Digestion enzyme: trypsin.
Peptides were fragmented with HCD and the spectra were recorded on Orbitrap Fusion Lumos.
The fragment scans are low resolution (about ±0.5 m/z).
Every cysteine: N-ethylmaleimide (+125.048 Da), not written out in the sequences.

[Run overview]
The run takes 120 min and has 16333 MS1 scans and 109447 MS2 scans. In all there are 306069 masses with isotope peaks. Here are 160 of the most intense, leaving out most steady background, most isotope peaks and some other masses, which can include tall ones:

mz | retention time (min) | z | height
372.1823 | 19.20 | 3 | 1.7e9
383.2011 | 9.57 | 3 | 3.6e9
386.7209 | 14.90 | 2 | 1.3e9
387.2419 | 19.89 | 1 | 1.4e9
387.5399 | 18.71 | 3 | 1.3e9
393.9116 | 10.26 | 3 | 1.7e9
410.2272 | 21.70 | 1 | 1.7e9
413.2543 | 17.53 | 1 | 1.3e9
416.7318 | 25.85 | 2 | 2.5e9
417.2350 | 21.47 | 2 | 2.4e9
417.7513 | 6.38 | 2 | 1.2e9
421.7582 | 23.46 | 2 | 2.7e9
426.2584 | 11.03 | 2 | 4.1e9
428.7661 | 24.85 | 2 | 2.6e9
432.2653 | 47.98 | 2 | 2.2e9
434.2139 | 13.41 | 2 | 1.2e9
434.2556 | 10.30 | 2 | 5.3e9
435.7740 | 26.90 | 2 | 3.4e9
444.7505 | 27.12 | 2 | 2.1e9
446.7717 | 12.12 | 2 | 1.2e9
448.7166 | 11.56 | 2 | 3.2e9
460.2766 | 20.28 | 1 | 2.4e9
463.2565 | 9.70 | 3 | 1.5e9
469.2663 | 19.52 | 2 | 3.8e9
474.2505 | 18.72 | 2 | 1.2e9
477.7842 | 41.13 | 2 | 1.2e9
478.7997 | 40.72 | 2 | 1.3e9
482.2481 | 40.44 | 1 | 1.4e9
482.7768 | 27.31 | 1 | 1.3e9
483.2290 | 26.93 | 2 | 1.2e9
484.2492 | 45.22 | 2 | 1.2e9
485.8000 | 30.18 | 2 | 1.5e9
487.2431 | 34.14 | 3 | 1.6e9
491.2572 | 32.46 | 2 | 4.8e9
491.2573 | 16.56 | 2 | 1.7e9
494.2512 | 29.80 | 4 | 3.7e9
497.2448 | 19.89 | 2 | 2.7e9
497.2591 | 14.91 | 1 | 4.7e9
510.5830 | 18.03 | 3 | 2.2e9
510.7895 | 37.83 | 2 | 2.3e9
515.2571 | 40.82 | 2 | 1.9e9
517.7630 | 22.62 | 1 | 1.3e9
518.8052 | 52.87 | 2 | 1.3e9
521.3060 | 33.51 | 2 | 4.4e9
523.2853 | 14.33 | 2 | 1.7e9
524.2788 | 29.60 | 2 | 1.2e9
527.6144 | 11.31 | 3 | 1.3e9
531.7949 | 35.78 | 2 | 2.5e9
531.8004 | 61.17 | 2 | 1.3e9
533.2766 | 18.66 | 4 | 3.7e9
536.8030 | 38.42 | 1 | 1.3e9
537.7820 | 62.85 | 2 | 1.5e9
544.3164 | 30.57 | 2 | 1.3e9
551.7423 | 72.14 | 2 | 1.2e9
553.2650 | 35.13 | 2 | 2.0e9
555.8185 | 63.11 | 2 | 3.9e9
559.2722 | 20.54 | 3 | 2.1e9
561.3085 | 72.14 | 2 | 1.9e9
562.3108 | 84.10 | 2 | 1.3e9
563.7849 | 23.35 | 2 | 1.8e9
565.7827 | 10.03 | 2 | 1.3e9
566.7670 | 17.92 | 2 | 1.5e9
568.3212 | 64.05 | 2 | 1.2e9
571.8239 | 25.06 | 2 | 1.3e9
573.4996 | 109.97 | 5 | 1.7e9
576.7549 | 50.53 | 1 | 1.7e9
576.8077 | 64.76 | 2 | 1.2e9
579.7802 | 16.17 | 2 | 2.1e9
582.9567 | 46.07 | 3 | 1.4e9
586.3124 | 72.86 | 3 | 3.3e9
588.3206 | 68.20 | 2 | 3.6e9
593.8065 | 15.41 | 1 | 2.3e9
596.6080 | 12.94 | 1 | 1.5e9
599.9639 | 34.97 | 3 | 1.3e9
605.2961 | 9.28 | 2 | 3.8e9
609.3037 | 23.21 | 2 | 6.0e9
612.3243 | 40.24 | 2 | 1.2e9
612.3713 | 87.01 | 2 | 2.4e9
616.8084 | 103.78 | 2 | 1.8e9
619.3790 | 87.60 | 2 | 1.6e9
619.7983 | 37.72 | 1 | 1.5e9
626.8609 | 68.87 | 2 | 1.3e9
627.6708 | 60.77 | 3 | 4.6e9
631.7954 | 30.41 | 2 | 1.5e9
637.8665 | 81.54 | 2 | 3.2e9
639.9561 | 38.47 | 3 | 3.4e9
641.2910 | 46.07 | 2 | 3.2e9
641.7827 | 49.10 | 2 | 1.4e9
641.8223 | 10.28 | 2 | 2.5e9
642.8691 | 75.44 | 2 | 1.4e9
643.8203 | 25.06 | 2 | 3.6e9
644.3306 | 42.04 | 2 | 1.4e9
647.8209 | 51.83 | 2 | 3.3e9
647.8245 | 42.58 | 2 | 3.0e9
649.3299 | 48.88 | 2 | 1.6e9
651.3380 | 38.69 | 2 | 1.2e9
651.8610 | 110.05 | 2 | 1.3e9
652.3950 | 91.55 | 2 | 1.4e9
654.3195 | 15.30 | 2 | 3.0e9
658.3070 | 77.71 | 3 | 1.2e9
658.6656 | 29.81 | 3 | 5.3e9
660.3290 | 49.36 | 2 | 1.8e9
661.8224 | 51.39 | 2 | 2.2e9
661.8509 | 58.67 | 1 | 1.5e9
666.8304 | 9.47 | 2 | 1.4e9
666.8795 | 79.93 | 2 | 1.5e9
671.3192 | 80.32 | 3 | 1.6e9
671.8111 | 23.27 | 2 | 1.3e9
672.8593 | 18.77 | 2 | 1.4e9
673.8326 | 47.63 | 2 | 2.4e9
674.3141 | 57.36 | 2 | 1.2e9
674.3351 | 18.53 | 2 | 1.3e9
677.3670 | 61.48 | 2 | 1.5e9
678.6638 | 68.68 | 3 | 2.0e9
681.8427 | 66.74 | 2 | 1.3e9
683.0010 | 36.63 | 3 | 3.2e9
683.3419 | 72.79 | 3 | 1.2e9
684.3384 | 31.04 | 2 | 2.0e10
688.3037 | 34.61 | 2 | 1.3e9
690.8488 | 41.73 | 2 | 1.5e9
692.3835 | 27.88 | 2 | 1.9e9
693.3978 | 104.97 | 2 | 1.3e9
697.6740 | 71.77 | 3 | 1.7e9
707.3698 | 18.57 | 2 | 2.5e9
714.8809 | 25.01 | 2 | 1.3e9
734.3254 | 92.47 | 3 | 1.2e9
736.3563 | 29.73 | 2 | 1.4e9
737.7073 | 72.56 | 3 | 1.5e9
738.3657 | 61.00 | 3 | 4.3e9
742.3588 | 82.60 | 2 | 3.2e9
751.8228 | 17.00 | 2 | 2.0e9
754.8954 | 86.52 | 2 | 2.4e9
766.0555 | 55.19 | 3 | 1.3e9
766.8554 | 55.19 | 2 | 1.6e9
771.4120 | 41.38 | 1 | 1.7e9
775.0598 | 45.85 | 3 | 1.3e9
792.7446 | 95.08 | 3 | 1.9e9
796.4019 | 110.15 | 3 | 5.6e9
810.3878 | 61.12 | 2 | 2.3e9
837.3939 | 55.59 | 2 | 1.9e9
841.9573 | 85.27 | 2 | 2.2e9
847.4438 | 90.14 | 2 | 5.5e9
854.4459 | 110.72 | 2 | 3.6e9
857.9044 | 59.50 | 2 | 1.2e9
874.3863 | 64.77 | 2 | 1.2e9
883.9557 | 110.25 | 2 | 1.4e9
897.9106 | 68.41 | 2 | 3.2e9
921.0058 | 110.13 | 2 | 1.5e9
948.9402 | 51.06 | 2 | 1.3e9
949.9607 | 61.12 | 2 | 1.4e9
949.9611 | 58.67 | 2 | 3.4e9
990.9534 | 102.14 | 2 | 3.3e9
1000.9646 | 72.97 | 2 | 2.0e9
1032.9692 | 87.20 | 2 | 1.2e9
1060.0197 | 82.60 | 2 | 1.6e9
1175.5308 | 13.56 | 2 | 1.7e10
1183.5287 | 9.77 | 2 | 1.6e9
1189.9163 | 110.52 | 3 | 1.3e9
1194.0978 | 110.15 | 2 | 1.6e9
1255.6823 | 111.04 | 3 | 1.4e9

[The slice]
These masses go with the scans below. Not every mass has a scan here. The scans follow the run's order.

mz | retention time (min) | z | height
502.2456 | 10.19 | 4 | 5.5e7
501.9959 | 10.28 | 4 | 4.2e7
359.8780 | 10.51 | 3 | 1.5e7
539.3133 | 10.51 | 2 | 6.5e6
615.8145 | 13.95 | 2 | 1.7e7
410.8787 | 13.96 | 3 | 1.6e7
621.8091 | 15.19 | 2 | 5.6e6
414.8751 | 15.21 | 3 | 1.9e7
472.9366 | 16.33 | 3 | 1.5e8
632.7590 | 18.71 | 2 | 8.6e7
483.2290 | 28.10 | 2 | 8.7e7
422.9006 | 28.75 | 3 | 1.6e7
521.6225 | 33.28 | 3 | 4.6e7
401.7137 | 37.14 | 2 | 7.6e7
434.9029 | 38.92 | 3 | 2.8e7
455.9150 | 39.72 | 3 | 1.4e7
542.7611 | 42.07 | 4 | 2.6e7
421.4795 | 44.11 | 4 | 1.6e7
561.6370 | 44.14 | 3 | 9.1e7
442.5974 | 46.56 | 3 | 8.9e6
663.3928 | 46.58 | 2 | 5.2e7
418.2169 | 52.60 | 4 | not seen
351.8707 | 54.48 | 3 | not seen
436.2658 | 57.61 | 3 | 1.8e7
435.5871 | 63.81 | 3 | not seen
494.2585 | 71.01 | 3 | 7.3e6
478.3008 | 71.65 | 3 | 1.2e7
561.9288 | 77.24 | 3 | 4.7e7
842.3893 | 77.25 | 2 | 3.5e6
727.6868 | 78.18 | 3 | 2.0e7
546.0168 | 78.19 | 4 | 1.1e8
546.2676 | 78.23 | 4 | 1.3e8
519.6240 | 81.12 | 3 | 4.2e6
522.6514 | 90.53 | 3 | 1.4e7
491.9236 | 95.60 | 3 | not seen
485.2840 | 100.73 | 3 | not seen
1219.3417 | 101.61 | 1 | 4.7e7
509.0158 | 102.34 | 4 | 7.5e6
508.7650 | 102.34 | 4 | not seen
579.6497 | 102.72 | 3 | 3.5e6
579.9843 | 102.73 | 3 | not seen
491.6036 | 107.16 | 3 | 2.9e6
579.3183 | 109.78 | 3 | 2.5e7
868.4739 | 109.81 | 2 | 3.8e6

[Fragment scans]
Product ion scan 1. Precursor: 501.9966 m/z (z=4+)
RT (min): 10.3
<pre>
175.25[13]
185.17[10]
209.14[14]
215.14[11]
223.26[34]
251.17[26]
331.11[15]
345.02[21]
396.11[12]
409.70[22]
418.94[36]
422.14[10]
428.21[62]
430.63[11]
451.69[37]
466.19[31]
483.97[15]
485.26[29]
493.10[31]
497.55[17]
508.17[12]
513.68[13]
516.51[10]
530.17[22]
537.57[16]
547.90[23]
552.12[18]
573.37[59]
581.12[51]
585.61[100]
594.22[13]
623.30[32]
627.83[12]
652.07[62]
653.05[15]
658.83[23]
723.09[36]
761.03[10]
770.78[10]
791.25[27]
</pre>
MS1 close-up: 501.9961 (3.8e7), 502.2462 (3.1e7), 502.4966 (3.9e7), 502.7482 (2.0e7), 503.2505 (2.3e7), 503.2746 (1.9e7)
Top candidate: HILTSHEQGAAHAADGYAR
Match confidence: high, 99%
Fragment assignments: 652.07 y6+; 428.21 b12+++; 573.37 b11++; 581.12 y5+; 723.09 y7+; 623.30 y18+++; 466.19 y4+ or y9++; 485.26 y14+++; 251.17 b2+; 658.83 y13++; 547.90 y16+++; 530.17 y11++; 409.70 b7++; 345.02 b6++; 552.12 b5+; 497.55 p-H2O++++; 537.57 b10++; 653.05 y6+ iso1; 594.22 y12++; 430.63 y8++; 770.78 y15++ or b15++

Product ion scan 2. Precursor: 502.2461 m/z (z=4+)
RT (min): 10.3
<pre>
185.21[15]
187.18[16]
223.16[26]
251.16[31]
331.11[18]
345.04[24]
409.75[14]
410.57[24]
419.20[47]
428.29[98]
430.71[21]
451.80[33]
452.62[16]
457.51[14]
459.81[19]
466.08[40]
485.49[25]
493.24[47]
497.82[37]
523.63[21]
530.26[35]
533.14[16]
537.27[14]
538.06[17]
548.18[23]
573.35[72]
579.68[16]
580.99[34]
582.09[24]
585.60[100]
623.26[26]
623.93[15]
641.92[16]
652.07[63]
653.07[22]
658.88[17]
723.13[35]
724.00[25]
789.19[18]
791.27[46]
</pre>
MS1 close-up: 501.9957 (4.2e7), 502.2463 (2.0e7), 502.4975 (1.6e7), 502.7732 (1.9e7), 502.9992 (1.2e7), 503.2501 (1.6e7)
Top candidate: HILTSHEQGAAHAADGYAR at M+1
Match confidence: high, 99%
Fragment assignments: 428.29 b12+++; 573.35 b11++; 652.07 y6+; 466.08 y4+; 530.26 y11++; 723.13 y7+; 580.99 y5+; 451.80 b13+++; 251.16 b2+; 623.26 y18+++; 345.04 b6++; 653.07 y6+ iso1; 430.71 y8++; 658.88 y13++; 538.06 b10++; 641.92 b12++; 409.75 b7++

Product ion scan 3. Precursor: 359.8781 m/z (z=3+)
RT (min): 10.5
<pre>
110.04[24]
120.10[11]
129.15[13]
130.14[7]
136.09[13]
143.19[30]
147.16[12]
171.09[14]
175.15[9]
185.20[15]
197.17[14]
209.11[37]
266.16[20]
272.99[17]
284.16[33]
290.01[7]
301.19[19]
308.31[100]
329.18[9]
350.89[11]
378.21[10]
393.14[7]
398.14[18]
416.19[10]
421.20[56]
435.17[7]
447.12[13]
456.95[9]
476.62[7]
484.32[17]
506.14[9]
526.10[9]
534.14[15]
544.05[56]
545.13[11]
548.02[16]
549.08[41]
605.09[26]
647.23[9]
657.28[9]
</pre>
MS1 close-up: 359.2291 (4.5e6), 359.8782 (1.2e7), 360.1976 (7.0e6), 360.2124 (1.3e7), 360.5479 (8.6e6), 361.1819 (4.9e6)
Top candidate: AHVILPYHK
Match confidence: high, 98%
Fragment assignments: 308.31 b3+; 544.05 y4+; 421.20 b4+; 209.11 b2+; 284.16 y2+; 110.04 immonium H; 266.16 y2-H2O+; 398.14 b7++; 272.99 y4++; 534.14 b5+; 136.09 immonium Y; 129.15 y1-H2O+; 447.12 y3+; 147.16 y1+; 545.13 y4+ iso1; 657.28 y5+; 329.18 y5++; 435.17 y7++; 290.01 b3-H2O+

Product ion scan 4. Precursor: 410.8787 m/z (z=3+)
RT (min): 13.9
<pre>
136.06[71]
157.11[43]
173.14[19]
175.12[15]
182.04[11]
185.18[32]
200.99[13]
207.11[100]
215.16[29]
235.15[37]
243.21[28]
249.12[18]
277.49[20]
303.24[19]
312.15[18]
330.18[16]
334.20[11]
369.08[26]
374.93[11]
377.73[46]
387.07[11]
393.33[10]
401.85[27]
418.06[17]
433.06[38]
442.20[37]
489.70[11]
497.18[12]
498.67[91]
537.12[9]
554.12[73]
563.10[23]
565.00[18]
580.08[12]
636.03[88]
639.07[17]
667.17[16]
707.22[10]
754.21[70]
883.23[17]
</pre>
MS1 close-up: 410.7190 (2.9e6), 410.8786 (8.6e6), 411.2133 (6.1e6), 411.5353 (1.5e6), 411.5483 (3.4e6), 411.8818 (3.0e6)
Top candidate: AYLESIGQGHR
Match confidence: high, 99%
Fragment assignments: 207.11 a2+; 498.67 y9++; 554.12 y5+; 136.06 immonium Y; 754.21 y7+; 377.73 y7++; 442.20 y8++; 235.15 b2+; 185.18 y3++; 369.08 y3+; 277.49 y5++; 249.12 y4++; 312.15 y2+; 883.23 y8+; 667.17 y6+; 330.18 b3-H2O+ or b6-H2O++; 175.12 y1+; 497.18 y4+; 580.08 y10++; 489.70 y9-H2O++; 334.20 y6++; 537.12 y5-NH3+

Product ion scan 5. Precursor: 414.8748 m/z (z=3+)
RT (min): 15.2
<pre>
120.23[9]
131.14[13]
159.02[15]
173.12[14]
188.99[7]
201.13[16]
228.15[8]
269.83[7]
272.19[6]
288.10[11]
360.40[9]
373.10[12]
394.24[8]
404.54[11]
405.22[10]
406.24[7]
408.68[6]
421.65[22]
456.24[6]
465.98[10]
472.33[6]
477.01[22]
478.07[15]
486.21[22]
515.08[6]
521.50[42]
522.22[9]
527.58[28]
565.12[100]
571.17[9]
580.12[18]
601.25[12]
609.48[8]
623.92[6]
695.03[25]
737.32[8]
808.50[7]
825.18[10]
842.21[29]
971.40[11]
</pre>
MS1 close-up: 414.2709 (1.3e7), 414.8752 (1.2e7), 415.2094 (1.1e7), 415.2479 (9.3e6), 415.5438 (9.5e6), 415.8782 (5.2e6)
Top candidate: LSAEFDNYRK
Match confidence: high, 99%
Fragment assignments: 565.12 y9++; 521.50 y8++; 842.21 y6+; 695.03 y5+; 486.21 y7++; 421.65 y6++; 477.01 y7-H2O++; 580.12 y4+; 201.13 b2+ or b4++; 373.10 a4+; 971.40 y7+; 825.18 y6-NH3+; 465.98 y3+; 408.68 p-H2O+++; 272.19 b3+

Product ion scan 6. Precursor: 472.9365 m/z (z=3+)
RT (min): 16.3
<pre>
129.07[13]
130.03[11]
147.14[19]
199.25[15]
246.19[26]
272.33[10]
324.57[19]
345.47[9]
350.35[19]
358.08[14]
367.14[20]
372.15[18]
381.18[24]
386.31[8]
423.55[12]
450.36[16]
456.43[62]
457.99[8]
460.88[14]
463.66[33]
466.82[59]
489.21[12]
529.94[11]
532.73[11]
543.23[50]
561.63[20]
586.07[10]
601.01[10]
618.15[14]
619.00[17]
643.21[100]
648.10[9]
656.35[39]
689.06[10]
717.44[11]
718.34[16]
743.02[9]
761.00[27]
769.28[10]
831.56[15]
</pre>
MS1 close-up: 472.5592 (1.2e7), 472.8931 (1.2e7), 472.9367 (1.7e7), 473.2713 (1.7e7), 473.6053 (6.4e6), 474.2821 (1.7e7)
Top candidate: TNHHGTLISPLVK
Match confidence: high, 99%
Fragment assignments: 456.43 y4+; 466.82 p-H2O+++; 543.23 y5+; 656.35 y6+; 246.19 y2+; 381.18 b7++; 324.57 b6++; 147.14 y1+; 372.15 b7-H2O++; 129.07 y1-H2O+; 529.94 b10++; 532.73 y10++; 272.33 y5++; 648.10 b6+

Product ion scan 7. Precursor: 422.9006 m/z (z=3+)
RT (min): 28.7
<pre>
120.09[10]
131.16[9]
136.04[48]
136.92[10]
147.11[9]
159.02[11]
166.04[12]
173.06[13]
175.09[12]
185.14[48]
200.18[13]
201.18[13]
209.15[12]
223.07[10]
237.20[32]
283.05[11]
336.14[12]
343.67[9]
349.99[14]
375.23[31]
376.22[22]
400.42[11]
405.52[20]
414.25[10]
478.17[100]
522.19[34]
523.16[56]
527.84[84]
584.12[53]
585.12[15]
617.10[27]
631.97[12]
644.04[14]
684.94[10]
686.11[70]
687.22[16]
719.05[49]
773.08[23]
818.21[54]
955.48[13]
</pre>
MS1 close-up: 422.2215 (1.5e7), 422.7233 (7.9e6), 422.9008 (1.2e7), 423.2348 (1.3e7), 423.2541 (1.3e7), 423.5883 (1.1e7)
Top candidate: VIVHVGSTCVK
Match confidence: high, 99%
Fragment assignments: 478.17 y8++; 527.84 y9++; 818.21 y7+; 584.12 y10++; 719.05 y6+; 185.14 a2+; 955.48 y8+; 147.11 y1+

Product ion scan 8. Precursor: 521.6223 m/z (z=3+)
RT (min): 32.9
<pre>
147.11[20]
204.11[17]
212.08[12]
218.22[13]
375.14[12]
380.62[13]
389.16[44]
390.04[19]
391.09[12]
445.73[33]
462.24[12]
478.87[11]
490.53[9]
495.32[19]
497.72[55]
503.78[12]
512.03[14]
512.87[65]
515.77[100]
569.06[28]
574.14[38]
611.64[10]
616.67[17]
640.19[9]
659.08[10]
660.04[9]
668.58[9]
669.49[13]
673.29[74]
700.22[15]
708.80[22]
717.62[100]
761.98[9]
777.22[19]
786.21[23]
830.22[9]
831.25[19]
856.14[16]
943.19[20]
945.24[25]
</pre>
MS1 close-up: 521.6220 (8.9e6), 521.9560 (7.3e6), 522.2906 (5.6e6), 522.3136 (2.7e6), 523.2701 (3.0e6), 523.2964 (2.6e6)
Top candidate: KPDLDAHLVGEGIAK
Match confidence: high, 99%
Fragment assignments: 717.62 y14++; 515.77 p-H2O+++; 673.29 y7+ or b13++; 497.72 y10++; 389.16 b7++; 574.14 y6+; 445.73 b8++; 569.06 b5+; 786.21 y8+; 708.80 b14++ or y14-H2O++; 147.11 y1+; 777.22 b7+; 495.32 b9++; 616.67 b12++; 218.22 y2+; 669.49 y13++; 462.24 y9++; 611.64 y12++; 640.19 b6+

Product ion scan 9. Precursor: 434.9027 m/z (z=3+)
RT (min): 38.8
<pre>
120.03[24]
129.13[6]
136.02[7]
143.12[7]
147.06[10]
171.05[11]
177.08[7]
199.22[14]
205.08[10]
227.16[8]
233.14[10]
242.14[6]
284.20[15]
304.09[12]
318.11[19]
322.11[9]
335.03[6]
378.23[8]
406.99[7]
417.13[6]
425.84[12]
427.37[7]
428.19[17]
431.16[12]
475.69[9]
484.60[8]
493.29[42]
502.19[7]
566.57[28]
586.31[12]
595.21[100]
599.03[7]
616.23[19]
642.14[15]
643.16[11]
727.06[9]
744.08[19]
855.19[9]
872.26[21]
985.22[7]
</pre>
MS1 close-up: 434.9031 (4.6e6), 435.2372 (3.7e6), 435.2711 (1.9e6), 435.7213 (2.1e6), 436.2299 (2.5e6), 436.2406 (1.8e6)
Top candidate: LGFLQQNAFHK
Match confidence: high, 99%
Fragment assignments: 595.21 y10++; 493.29 y8++; 566.57 y9++; 120.03 immonium F; 872.26 y7+ or b8+; 616.23 y5+; 318.11 b3+; 284.20 y2+; 431.16 y3+ or b4+; 171.05 b2+; 147.06 y1+; 378.23 y9+++; 143.12 a2+; 502.19 y4+; 129.13 y1-H2O+; 335.03 b6-H2O++

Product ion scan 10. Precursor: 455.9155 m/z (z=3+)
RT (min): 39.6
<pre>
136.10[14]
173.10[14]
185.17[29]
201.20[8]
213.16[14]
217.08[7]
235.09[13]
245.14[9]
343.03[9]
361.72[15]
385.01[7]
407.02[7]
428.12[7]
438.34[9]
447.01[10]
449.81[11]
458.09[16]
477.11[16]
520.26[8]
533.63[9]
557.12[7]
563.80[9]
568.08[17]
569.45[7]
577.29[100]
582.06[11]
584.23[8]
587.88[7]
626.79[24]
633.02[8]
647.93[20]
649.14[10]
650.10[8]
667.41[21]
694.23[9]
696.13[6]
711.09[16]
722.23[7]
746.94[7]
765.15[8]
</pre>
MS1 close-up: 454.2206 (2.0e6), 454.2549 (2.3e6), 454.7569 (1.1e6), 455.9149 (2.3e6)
Top candidate: IVSLGMAHVPEGR
Match confidence: high, 99%
Fragment assignments: 577.29 y11++; 185.17 a2+; 626.79 y12++; 568.08 b11++ or y11-H2O++; 458.09 y4+; 477.11 y9++; 213.16 b2+; 533.63 y10++; 343.03 y3-H2O+; 694.23 y6+; 765.15 y7+; 557.12 y5+

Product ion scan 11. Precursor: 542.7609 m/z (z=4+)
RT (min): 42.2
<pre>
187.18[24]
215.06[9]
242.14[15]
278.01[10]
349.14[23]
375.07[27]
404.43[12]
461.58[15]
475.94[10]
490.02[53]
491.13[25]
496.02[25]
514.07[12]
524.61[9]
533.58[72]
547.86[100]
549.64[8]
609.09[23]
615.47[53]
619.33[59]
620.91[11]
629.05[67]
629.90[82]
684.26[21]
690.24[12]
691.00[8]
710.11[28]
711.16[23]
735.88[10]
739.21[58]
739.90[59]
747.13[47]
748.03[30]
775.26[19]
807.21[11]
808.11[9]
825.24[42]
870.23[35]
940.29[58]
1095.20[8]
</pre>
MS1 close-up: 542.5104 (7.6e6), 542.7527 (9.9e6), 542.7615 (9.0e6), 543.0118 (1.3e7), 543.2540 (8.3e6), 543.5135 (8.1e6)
Top candidate: ITGRPHGLFDYYGAEDAER at M+1
Match confidence: high, 99%
Fragment assignments: 547.86 b10++; 629.05 b11++; 619.33 y5+; 739.21 b13++; 490.02 y4+; 747.13 y7+; 870.23 y15++; 748.03 y7+ iso1; 375.07 y3+; 775.26 b14++; 690.24 y6+; 215.06 b2+

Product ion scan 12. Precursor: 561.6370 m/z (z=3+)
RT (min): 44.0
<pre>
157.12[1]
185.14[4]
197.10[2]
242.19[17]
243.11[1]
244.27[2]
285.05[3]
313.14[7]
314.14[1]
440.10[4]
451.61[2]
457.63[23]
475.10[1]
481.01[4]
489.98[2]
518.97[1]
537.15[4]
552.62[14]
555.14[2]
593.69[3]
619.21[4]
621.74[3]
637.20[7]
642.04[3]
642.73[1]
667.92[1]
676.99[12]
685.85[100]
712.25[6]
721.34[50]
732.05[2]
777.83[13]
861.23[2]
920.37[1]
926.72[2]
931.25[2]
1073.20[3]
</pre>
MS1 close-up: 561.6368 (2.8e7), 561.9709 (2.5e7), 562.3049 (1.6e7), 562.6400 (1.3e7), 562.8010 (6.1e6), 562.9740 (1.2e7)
Top candidate: GAIAPSIFGNISDHRK
Match confidence: high, 99%
Fragment assignments: 685.85 y12++; 721.34 y13++; 457.63 y12+++; 242.19 b3+; 777.83 y14++; 676.99 y12-H2O++; 313.14 b4+; 637.20 y11++; 712.25 y13-H2O++; 440.10 y3+; 593.69 y10++; 642.04 y5+

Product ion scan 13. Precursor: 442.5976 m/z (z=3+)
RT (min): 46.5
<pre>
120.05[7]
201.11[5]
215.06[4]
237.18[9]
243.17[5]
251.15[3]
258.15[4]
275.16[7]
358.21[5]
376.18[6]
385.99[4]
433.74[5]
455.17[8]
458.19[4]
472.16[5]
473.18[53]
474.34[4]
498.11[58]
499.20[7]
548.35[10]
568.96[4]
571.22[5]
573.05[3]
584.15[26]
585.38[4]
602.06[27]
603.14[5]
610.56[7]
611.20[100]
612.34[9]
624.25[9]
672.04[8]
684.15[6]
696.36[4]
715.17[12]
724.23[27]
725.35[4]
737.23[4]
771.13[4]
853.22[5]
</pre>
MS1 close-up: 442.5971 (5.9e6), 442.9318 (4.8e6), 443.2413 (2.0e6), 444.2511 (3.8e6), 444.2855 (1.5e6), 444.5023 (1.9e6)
Top candidate: RLIDIIEPTQK
Match confidence: high, 99%
Fragment assignments: 611.20 b5+; 498.11 b4+; 473.18 y4+; 724.23 b6+; 602.06 y5+; 584.15 y5-H2O+; 715.17 y6+; 237.18 y4++; 612.34 b5+ iso1; 455.17 y4-H2O+; 499.20 b4+ iso1; 275.16 y2+; 376.18 y3+; 853.22 b7+; 472.16 y8++; 603.14 y5+ iso1; 474.34 y4+ iso1; 725.35 b6+ iso1

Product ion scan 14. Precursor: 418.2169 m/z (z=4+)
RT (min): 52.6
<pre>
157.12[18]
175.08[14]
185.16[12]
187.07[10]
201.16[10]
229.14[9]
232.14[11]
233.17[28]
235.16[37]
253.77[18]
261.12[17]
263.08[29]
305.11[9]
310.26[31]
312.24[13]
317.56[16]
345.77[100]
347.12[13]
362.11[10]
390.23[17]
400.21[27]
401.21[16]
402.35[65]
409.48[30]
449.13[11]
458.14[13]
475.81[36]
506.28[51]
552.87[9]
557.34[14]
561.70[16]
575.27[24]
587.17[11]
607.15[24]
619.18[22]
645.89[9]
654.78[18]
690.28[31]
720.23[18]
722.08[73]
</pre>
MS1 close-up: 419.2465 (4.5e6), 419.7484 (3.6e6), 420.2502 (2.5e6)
Top candidate: YVVGEGDFLALGHHR
Match confidence: high, 99%
Fragment assignments: 345.77 y6++; 402.35 y7++; 506.28 y4+; 235.16 a2+; 475.81 y8++; 690.28 y6+; 310.26 y5++; 263.08 b2+; 619.18 y5+; 720.23 b7+; 654.78 y12++; 253.77 y4++; 561.70 y10++; 175.08 y1+; 312.24 y2+; 449.13 y3+; 362.11 b3+

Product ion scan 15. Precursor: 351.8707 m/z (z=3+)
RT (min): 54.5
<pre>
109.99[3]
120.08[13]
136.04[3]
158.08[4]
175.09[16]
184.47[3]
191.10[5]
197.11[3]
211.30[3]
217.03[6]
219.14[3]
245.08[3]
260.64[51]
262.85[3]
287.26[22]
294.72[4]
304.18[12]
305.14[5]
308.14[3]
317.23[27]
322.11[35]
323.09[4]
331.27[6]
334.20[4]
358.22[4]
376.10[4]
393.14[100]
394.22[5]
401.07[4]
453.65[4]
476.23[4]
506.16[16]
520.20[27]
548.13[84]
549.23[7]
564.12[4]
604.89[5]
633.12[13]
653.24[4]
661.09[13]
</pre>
Top candidate: FRPFLAFR
Match confidence: high, 99%
Fragment assignments: 393.14 y3+; 548.13 b4+; 322.11 y2+; 506.16 y4+; 175.09 y1+; 661.09 b5+; 120.08 immonium F; 304.18 b2+; 549.23 b4+ iso1; 331.27 b5++; 394.22 y3+ iso1; 401.07 b3+; 653.24 y5+; 453.65 y7++

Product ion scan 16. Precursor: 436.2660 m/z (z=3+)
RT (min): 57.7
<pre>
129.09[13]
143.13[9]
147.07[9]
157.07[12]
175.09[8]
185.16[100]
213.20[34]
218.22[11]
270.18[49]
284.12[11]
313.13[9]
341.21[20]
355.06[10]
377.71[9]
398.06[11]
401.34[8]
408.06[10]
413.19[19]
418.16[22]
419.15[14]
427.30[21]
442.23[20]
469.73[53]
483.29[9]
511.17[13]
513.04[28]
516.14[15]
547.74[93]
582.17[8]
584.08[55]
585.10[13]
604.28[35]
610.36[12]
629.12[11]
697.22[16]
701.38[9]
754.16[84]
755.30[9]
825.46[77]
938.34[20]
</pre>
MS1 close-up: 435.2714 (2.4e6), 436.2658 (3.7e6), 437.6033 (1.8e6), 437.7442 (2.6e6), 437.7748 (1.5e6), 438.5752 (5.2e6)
Top candidate: VLGVLAGIAASAHK
Match confidence: high, 99%
Fragment assignments: 185.16 a2+; 547.74 y12++; 754.16 y8+; 825.46 y9+; 584.08 y6+; 469.73 y10++; 270.18 b3+; 604.28 y13++; 213.20 b2+; 513.04 y5+; 442.23 y4+; 938.34 y10+; 413.19 y9++; 697.22 y7+; 129.09 y1-H2O+; 585.10 y6+ iso1; 610.36 b7+; 398.06 b9++; 284.12 y2+; 355.06 y3+; 377.71 y8++; 147.07 y1+; 755.30 y8+ iso1

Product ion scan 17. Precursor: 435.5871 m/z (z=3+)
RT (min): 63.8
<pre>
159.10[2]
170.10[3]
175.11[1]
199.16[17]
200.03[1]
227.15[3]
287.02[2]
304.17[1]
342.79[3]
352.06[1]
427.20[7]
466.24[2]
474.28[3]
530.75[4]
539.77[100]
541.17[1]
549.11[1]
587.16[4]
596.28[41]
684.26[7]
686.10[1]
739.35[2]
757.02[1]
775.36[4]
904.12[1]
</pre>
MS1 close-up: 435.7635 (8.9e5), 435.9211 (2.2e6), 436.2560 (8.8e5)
Top candidate: LIFRPEFLNR
Match confidence: high, 98%
Fragment assignments: 539.77 y8++; 596.28 y9++; 199.16 a2+; 775.36 y6+; 530.75 y8-H2O++; 227.15 b2+; 175.11 y1+

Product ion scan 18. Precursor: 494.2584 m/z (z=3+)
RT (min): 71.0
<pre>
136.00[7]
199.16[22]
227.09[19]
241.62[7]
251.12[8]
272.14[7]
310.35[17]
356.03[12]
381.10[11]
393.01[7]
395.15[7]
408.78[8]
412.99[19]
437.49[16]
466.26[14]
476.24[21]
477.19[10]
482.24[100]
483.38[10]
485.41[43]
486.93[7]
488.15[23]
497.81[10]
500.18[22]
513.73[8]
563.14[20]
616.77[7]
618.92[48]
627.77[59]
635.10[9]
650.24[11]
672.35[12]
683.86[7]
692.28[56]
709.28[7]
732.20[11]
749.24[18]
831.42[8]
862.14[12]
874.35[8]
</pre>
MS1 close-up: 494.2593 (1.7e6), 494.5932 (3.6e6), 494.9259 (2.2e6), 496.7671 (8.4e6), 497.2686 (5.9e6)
Top candidate: PEEMYVLHPLPR
Match confidence: high, 99%
Fragment assignments: 482.24 y4+; 627.77 y10++; 692.28 y11++; 618.92 y10-H2O++ or y5+; 488.15 p-H2O+++; 500.18 b8++; 199.16 a2+; 563.14 y9++; 227.09 b2+; 749.24 b6+; 310.35 y5++; 356.03 b3+; 862.14 b7+; 732.20 y6+; 650.24 b5+; 497.81 y8++; 483.38 y4+ iso1; 831.42 y7+; 241.62 y4++; 272.14 y2+; 136.00 immonium Y; 486.93 b4+

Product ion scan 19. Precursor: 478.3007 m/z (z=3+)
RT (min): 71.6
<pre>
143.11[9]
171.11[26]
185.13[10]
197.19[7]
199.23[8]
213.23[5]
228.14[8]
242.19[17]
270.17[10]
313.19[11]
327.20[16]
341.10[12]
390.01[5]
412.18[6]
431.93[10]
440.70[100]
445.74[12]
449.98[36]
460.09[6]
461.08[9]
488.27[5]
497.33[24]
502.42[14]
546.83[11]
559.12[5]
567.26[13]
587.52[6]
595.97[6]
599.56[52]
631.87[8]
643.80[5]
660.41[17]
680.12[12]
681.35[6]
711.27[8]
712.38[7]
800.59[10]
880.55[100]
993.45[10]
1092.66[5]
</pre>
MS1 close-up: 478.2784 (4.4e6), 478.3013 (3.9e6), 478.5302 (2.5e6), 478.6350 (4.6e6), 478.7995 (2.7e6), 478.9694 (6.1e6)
Top candidate: LGAVVIPATHLLTK
Match confidence: high, 99%
Fragment assignments: 880.55 y8+; 440.70 y8++ or y13+++; 171.11 b2+; 497.33 y9++; 660.41 y13++; 242.19 b3+; 341.10 b4+; 546.83 y10++; 313.19 a4+; 993.45 y9+; 431.93 y8-H2O++; 143.11 a2+; 631.87 y12++; 587.52 y11-H2O++; 488.27 y9-H2O++; 643.80 b13++; 1092.66 y10+

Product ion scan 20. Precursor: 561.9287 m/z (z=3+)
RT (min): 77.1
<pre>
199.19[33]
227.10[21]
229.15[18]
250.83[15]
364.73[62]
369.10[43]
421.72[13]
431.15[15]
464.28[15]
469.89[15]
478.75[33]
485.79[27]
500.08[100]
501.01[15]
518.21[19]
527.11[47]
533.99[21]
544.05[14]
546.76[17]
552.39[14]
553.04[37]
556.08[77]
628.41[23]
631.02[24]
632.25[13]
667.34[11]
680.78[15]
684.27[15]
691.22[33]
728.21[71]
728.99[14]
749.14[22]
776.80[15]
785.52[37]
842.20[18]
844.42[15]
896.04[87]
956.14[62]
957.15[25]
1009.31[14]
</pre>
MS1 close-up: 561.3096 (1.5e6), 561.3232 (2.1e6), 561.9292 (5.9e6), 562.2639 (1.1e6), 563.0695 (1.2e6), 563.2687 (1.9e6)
Top candidate: IDSLHEFNPMMGHR
Match confidence: high, 99%
Fragment assignments: 500.08 y4+; 556.08 p-H2O+++; 728.21 y6+; 364.73 y6++; 527.11 b9++; 369.10 y3+; 785.52 y13++; 478.75 b8++; 485.79 y12+++; 631.02 y5+; 628.41 y10++; 518.21 b9-H2O++ or y13-H2O+++; 842.20 y7+ or b7+; 776.80 y13-H2O++; 501.01 y4+ iso1; 421.72 y7++ or b7++

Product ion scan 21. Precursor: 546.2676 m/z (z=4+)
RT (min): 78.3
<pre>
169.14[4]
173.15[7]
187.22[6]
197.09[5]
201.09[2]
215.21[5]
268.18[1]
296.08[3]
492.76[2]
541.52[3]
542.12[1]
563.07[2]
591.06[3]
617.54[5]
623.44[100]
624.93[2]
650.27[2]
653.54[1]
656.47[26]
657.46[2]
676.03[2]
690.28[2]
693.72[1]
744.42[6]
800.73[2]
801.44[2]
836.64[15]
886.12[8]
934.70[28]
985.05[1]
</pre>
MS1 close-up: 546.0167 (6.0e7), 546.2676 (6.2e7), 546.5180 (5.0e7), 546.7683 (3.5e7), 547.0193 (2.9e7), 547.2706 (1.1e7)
Top candidate: ITVPVALHLDHGSYDGCMK at M+1
Match confidence: high, 99%
Fragment assignments: 623.44 y16+++; 934.70 y16++; 656.47 y17+++; 836.64 y14++; 886.12 y15++; 744.42 y12++; 187.22 a2+; 197.09 b2-H2O+; 215.21 b2+; 541.52 p-H2O++++; 296.08 b3-H2O+; 591.06 y15+++; 690.28 y18+++; 563.07 y4+

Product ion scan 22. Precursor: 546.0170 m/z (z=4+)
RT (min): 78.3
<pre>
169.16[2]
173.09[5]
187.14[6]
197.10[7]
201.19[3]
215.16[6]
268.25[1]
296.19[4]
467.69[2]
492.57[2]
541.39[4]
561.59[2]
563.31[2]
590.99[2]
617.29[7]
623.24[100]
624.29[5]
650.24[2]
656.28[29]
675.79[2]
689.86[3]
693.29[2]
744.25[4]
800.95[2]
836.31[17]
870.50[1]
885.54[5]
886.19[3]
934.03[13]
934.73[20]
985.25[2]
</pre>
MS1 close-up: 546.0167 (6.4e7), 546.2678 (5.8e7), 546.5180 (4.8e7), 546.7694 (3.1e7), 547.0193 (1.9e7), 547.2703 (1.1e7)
Top candidate: ITVPVALHLDHGSYDGCMK
Match confidence: high, 99%
Fragment assignments: 623.24 y16+++; 656.28 y17+++; 934.73 y16++; 836.31 y14++; 197.10 b2-H2O+; 215.16 b2+; 187.14 a2+; 744.25 y12++; 296.19 b3-H2O+; 886.19 y15++; 675.79 y11++

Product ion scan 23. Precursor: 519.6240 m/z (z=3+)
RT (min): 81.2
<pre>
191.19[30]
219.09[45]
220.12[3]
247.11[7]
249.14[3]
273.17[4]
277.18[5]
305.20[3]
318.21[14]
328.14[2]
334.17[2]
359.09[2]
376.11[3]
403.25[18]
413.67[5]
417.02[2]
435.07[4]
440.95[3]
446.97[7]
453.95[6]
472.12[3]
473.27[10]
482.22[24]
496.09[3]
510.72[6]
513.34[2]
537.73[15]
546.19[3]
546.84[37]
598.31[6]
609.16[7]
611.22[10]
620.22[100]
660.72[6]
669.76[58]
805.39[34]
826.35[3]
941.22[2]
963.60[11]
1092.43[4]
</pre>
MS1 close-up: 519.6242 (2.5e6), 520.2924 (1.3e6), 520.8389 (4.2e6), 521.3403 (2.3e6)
Top candidate: AFVFEGTPVHLIAR
Match confidence: high, 99%
Fragment assignments: 620.22 y11++; 669.76 y12++; 219.09 b2+; 546.84 y10++; 805.39 y7+; 191.19 a2+; 482.22 y9++; 403.25 y7++; 537.73 y10-H2O++; 318.21 b3+; 963.60 y9+; 473.27 y9-H2O++; 611.22 y11-H2O++; 609.16 y5+; 453.95 y8++; 1092.43 y10+; 496.09 y13+++; 305.20 y5++; 472.12 y4+; 359.09 y3+

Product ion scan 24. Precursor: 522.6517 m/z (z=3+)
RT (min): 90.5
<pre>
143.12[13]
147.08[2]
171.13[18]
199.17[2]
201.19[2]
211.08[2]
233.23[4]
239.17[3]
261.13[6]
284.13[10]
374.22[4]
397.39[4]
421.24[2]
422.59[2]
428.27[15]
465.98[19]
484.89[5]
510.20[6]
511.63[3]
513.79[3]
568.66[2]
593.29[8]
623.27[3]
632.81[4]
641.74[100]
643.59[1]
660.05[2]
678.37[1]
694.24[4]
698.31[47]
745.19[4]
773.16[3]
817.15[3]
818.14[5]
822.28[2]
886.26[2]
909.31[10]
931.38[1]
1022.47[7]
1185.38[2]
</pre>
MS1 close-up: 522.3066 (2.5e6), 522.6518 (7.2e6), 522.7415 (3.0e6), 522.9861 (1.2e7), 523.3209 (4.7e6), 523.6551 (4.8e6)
Top candidate: AVLPYISQAIILHK
Match confidence: high, 99%
Fragment assignments: 641.74 y11++ or b12++; 698.31 y12++; 465.98 y12+++; 171.13 b2+; 284.13 y2+ or b3+; 909.31 y8+; 593.29 y10++; 1022.47 y9+; 510.20 y4+; 694.24 y6+; 511.63 y9++; 623.27 y5+; 199.17 y3++; 147.08 y1+

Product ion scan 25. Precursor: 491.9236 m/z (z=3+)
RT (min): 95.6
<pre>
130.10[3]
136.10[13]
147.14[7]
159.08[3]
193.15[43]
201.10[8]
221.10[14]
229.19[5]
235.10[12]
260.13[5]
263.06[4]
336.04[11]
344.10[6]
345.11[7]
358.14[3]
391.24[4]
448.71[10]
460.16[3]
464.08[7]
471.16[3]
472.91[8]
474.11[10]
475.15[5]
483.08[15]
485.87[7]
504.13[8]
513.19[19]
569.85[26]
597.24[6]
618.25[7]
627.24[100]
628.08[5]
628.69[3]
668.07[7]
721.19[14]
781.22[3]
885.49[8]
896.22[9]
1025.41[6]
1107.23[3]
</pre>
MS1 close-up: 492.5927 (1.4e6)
Top candidate: GYDLEDLAHSIIK
Match confidence: high, 99%
Fragment assignments: 627.24 y11++; 193.15 a2+; 569.85 y10++; 513.19 y9++; 221.10 b2+; 136.10 immonium Y; 336.04 b3+; 448.71 y8++; 896.22 y8+; 472.91 y12+++; 504.13 y9-H2O++; 618.25 y11-H2O++; 147.14 y1+; 485.87 p-H2O+++; 1025.41 y9+; 597.24 y5+; 260.13 y2+; 391.24 y7++; 460.16 y4+; 781.22 y7+

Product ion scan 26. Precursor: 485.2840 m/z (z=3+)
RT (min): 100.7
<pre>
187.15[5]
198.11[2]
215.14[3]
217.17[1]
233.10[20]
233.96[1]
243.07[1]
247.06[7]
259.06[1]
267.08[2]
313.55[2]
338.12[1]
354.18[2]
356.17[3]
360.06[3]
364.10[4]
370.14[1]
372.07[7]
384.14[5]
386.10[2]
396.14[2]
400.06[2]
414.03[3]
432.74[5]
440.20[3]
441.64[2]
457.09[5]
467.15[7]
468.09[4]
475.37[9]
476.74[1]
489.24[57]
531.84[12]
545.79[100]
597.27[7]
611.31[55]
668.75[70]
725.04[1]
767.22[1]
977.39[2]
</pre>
Top candidate: RRPMIIPIIMDV
Match confidence: high, 98%
Fragment assignments: 545.79 b9++; 668.75 b11++; 489.24 b8++; 611.31 b10++; 233.10 y2+; 432.74 b7++; 384.14 b6++; 364.10 y3+; 215.14 y2-H2O+; 977.39 b8+

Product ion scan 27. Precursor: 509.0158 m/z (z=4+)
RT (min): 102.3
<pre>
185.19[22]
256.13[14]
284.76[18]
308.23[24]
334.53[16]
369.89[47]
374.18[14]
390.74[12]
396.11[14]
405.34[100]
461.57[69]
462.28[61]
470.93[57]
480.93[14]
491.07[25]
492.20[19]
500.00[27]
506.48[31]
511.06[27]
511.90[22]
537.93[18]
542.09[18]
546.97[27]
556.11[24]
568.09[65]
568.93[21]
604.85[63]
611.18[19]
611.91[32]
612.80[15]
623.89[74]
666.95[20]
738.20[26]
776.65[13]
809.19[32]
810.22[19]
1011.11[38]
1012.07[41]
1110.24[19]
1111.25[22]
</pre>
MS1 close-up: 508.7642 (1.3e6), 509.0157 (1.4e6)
Top candidate: YGFRDWDAVLAAVGHGGLK at M+1
Match confidence: high, 99%
Fragment assignments: 405.34 y9++; 623.89 y18+++; 461.57 y10++; 568.09 y6+; 470.93 b7++; 1011.11 b8+; 809.19 y9+; 611.91 b10++; 506.48 b8++; 511.06 y5+; 738.20 y8+; 308.23 y10+++; 556.11 b9++ or y16+++; 568.93 y6+ iso1; 1110.24 b9+; 810.22 y9+ iso1; 334.53 y7++; 256.13 y5++

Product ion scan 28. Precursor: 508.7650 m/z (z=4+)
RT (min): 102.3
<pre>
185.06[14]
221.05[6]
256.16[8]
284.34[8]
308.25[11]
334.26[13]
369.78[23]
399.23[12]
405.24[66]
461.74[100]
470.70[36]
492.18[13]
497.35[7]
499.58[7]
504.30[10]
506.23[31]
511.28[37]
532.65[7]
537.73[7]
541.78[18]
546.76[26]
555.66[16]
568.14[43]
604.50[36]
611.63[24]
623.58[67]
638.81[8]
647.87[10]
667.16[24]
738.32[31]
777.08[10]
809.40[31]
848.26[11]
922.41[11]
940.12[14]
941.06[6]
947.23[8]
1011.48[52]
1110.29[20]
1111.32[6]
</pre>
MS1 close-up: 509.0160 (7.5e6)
Top candidate: YGFRDWDAVLAAVGHGGLK
Match confidence: high, 99%
Fragment assignments: 461.74 y10++; 623.58 y18+++; 405.24 y9++; 1011.48 b8+; 568.14 y6+; 511.28 y5+ or y11++; 604.50 y13++; 470.70 b7++; 738.32 y8+; 809.40 y9+; 506.23 b8++; 546.76 y12++ or b9-H2O++; 667.16 y7+; 369.78 y8++; 1110.29 b9+; 555.66 b9++ or y16+++; 940.12 b7+; 334.26 y7++; 308.25 y10+++; 922.41 y10+; 504.30 p-H2O++++; 647.87 b11++; 638.81 b11-H2O++; 256.16 y5++; 537.73 y12-H2O++; 1111.32 b9+ iso1; 221.05 b2+; 941.06 b7+ iso1

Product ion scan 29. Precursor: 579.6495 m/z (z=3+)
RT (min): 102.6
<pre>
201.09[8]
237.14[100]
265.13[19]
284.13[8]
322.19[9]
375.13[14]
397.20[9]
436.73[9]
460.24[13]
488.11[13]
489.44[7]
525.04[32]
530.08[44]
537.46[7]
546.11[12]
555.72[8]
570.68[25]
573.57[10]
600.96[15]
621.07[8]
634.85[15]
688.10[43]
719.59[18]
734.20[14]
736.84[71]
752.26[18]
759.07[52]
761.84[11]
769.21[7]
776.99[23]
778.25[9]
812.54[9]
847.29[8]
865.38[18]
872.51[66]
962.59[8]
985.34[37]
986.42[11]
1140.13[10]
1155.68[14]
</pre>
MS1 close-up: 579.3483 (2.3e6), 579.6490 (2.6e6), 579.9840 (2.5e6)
Top candidate: TYGFLGIIIAYPHGSK
Match confidence: high, 99%
Fragment assignments: 237.14 a2+; 736.84 y14++; 872.51 y8+; 759.07 y7+; 688.10 y6+; 985.34 y9+; 525.04 y5+; 265.13 b2+; 865.38 b8+; 752.26 b7+ or b14++; 634.85 y12++; 734.20 b7-H2O+; 1155.68 y11+; 546.11 y15+++; 986.42 y9+ iso1; 573.57 p-H2O+++; 322.19 b3+; 436.73 y8++; 621.07 b6-H2O+; 847.29 b8-H2O+; 489.44 b9++

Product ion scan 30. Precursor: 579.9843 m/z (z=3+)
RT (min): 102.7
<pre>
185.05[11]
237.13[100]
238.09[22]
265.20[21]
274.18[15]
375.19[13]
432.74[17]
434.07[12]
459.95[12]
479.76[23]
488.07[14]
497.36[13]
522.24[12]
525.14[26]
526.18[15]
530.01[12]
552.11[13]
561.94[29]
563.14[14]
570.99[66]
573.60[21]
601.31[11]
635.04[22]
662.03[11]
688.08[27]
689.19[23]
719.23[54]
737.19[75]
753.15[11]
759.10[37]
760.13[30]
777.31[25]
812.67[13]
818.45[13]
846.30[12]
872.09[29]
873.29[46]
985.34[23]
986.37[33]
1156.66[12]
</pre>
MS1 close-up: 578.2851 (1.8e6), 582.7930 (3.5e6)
Top candidate: TYGFLGIIIAYPHGSK at M+1
Match confidence: high, 99%
Fragment assignments: 237.13 a2+; 737.19 y14++; 759.10 y7+; 872.09 y8+; 688.08 y6+; 525.14 y5+ or b10++; 985.34 y9+; 635.04 y12++; 573.60 p-H2O+++; 818.45 y15++

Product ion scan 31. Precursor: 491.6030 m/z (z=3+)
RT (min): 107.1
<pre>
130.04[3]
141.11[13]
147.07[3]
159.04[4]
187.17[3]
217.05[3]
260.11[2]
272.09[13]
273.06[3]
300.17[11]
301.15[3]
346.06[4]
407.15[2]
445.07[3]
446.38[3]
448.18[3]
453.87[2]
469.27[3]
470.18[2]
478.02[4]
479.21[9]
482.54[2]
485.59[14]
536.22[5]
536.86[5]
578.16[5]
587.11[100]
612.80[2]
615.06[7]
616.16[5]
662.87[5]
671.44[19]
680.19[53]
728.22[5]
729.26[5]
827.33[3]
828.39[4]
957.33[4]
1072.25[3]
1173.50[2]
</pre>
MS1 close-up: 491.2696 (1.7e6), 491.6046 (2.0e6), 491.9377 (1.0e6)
Top candidate: LWTDEVIHAFLK at M+1
Match confidence: high, 99%
Fragment assignments: 587.11 y10++; 680.19 y11++; 272.09 a2+; 300.17 b2+; 479.21 y8++; 615.06 y5+; 728.22 y6+; 536.22 y9++; 478.02 y4+; 159.04 immonium W; 147.07 y1+; 827.33 y7+; 407.15 y3+; 260.11 y2+

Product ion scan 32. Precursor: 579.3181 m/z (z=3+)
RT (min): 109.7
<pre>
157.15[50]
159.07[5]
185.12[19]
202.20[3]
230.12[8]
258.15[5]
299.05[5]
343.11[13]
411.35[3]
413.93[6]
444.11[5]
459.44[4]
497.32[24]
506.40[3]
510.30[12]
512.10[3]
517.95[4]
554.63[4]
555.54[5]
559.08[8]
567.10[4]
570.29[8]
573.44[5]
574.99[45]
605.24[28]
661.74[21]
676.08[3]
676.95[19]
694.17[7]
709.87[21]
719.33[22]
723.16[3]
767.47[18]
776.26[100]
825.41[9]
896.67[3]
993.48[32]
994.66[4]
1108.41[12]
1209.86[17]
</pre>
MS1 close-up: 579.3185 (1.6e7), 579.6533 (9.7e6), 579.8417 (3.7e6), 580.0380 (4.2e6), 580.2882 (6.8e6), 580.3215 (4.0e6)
Top candidate: AINDLTDPAMLAHLLK
Match confidence: high, 99%
Fragment assignments: 776.26 y14++; 157.15 a2+; 993.48 y9+; 605.24 y11++; 497.32 y9++; 719.33 y13++; 661.74 y12++; 185.12 b2+; 767.47 y14-H2O++; 1209.86 y11+; 510.30 y4+; 1108.41 y10+; 825.41 y7+; 694.17 y6+; 413.93 b4+; 573.44 p-H2O+++; 299.05 b3+; 554.63 y10++; 517.95 y14+++; 994.66 y9+ iso1; 896.67 y8+

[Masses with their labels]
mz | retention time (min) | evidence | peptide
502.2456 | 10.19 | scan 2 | HILTSHEQGAAHAADGYAR at M+1
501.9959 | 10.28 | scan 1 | HILTSHEQGAAHAADGYAR
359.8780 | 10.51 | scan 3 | AHVILPYHK
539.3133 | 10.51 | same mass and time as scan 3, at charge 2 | AHVILPYHK
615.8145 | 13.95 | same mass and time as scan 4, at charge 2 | AYLESIGQGHR
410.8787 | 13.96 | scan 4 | AYLESIGQGHR
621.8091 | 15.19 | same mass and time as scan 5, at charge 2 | LSAEFDNYRK
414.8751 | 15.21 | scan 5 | LSAEFDNYRK
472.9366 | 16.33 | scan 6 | TNHHGTLISPLVK
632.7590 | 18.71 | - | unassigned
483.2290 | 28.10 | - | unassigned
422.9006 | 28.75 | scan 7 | VIVHVGSTCVK
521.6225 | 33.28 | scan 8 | KPDLDAHLVGEGIAK
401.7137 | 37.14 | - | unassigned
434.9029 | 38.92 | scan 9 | LGFLQQNAFHK
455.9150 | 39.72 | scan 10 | IVSLGMAHVPEGR
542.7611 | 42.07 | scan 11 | ITGRPHGLFDYYGAEDAER at M+1
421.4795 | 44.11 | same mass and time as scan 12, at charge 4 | GAIAPSIFGNISDHRK
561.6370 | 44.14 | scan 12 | GAIAPSIFGNISDHRK
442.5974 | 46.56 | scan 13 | RLIDIIEPTQK
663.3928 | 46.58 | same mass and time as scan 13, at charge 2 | RLIDIIEPTQK
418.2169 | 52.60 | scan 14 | YVVGEGDFLALGHHR
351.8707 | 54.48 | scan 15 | FRPFLAFR
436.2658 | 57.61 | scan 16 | VLGVLAGIAASAHK
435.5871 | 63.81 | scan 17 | LIFRPEFLNR
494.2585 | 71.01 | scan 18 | PEEMYVLHPLPR
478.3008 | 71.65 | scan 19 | LGAVVIPATHLLTK
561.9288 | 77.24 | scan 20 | IDSLHEFNPMMGHR
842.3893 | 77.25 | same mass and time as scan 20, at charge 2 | IDSLHEFNPMMGHR
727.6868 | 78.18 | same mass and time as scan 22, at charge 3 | ITVPVALHLDHGSYDGCMK
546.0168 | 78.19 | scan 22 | ITVPVALHLDHGSYDGCMK
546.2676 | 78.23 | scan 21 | ITVPVALHLDHGSYDGCMK at M+1
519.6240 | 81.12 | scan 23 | AFVFEGTPVHLIAR
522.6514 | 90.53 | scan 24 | AVLPYISQAIILHK
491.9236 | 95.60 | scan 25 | GYDLEDLAHSIIK
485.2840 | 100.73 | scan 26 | RRPMIIPIIMDV
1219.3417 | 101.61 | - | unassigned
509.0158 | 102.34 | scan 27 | YGFRDWDAVLAAVGHGGLK at M+1
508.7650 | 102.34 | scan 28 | YGFRDWDAVLAAVGHGGLK
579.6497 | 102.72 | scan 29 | TYGFLGIIIAYPHGSK
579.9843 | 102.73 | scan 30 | TYGFLGIIIAYPHGSK at M+1
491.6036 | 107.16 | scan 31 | LWTDEVIHAFLK at M+1
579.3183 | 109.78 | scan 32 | AINDLTDPAMLAHLLK
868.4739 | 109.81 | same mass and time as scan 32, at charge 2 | AINDLTDPAMLAHLLK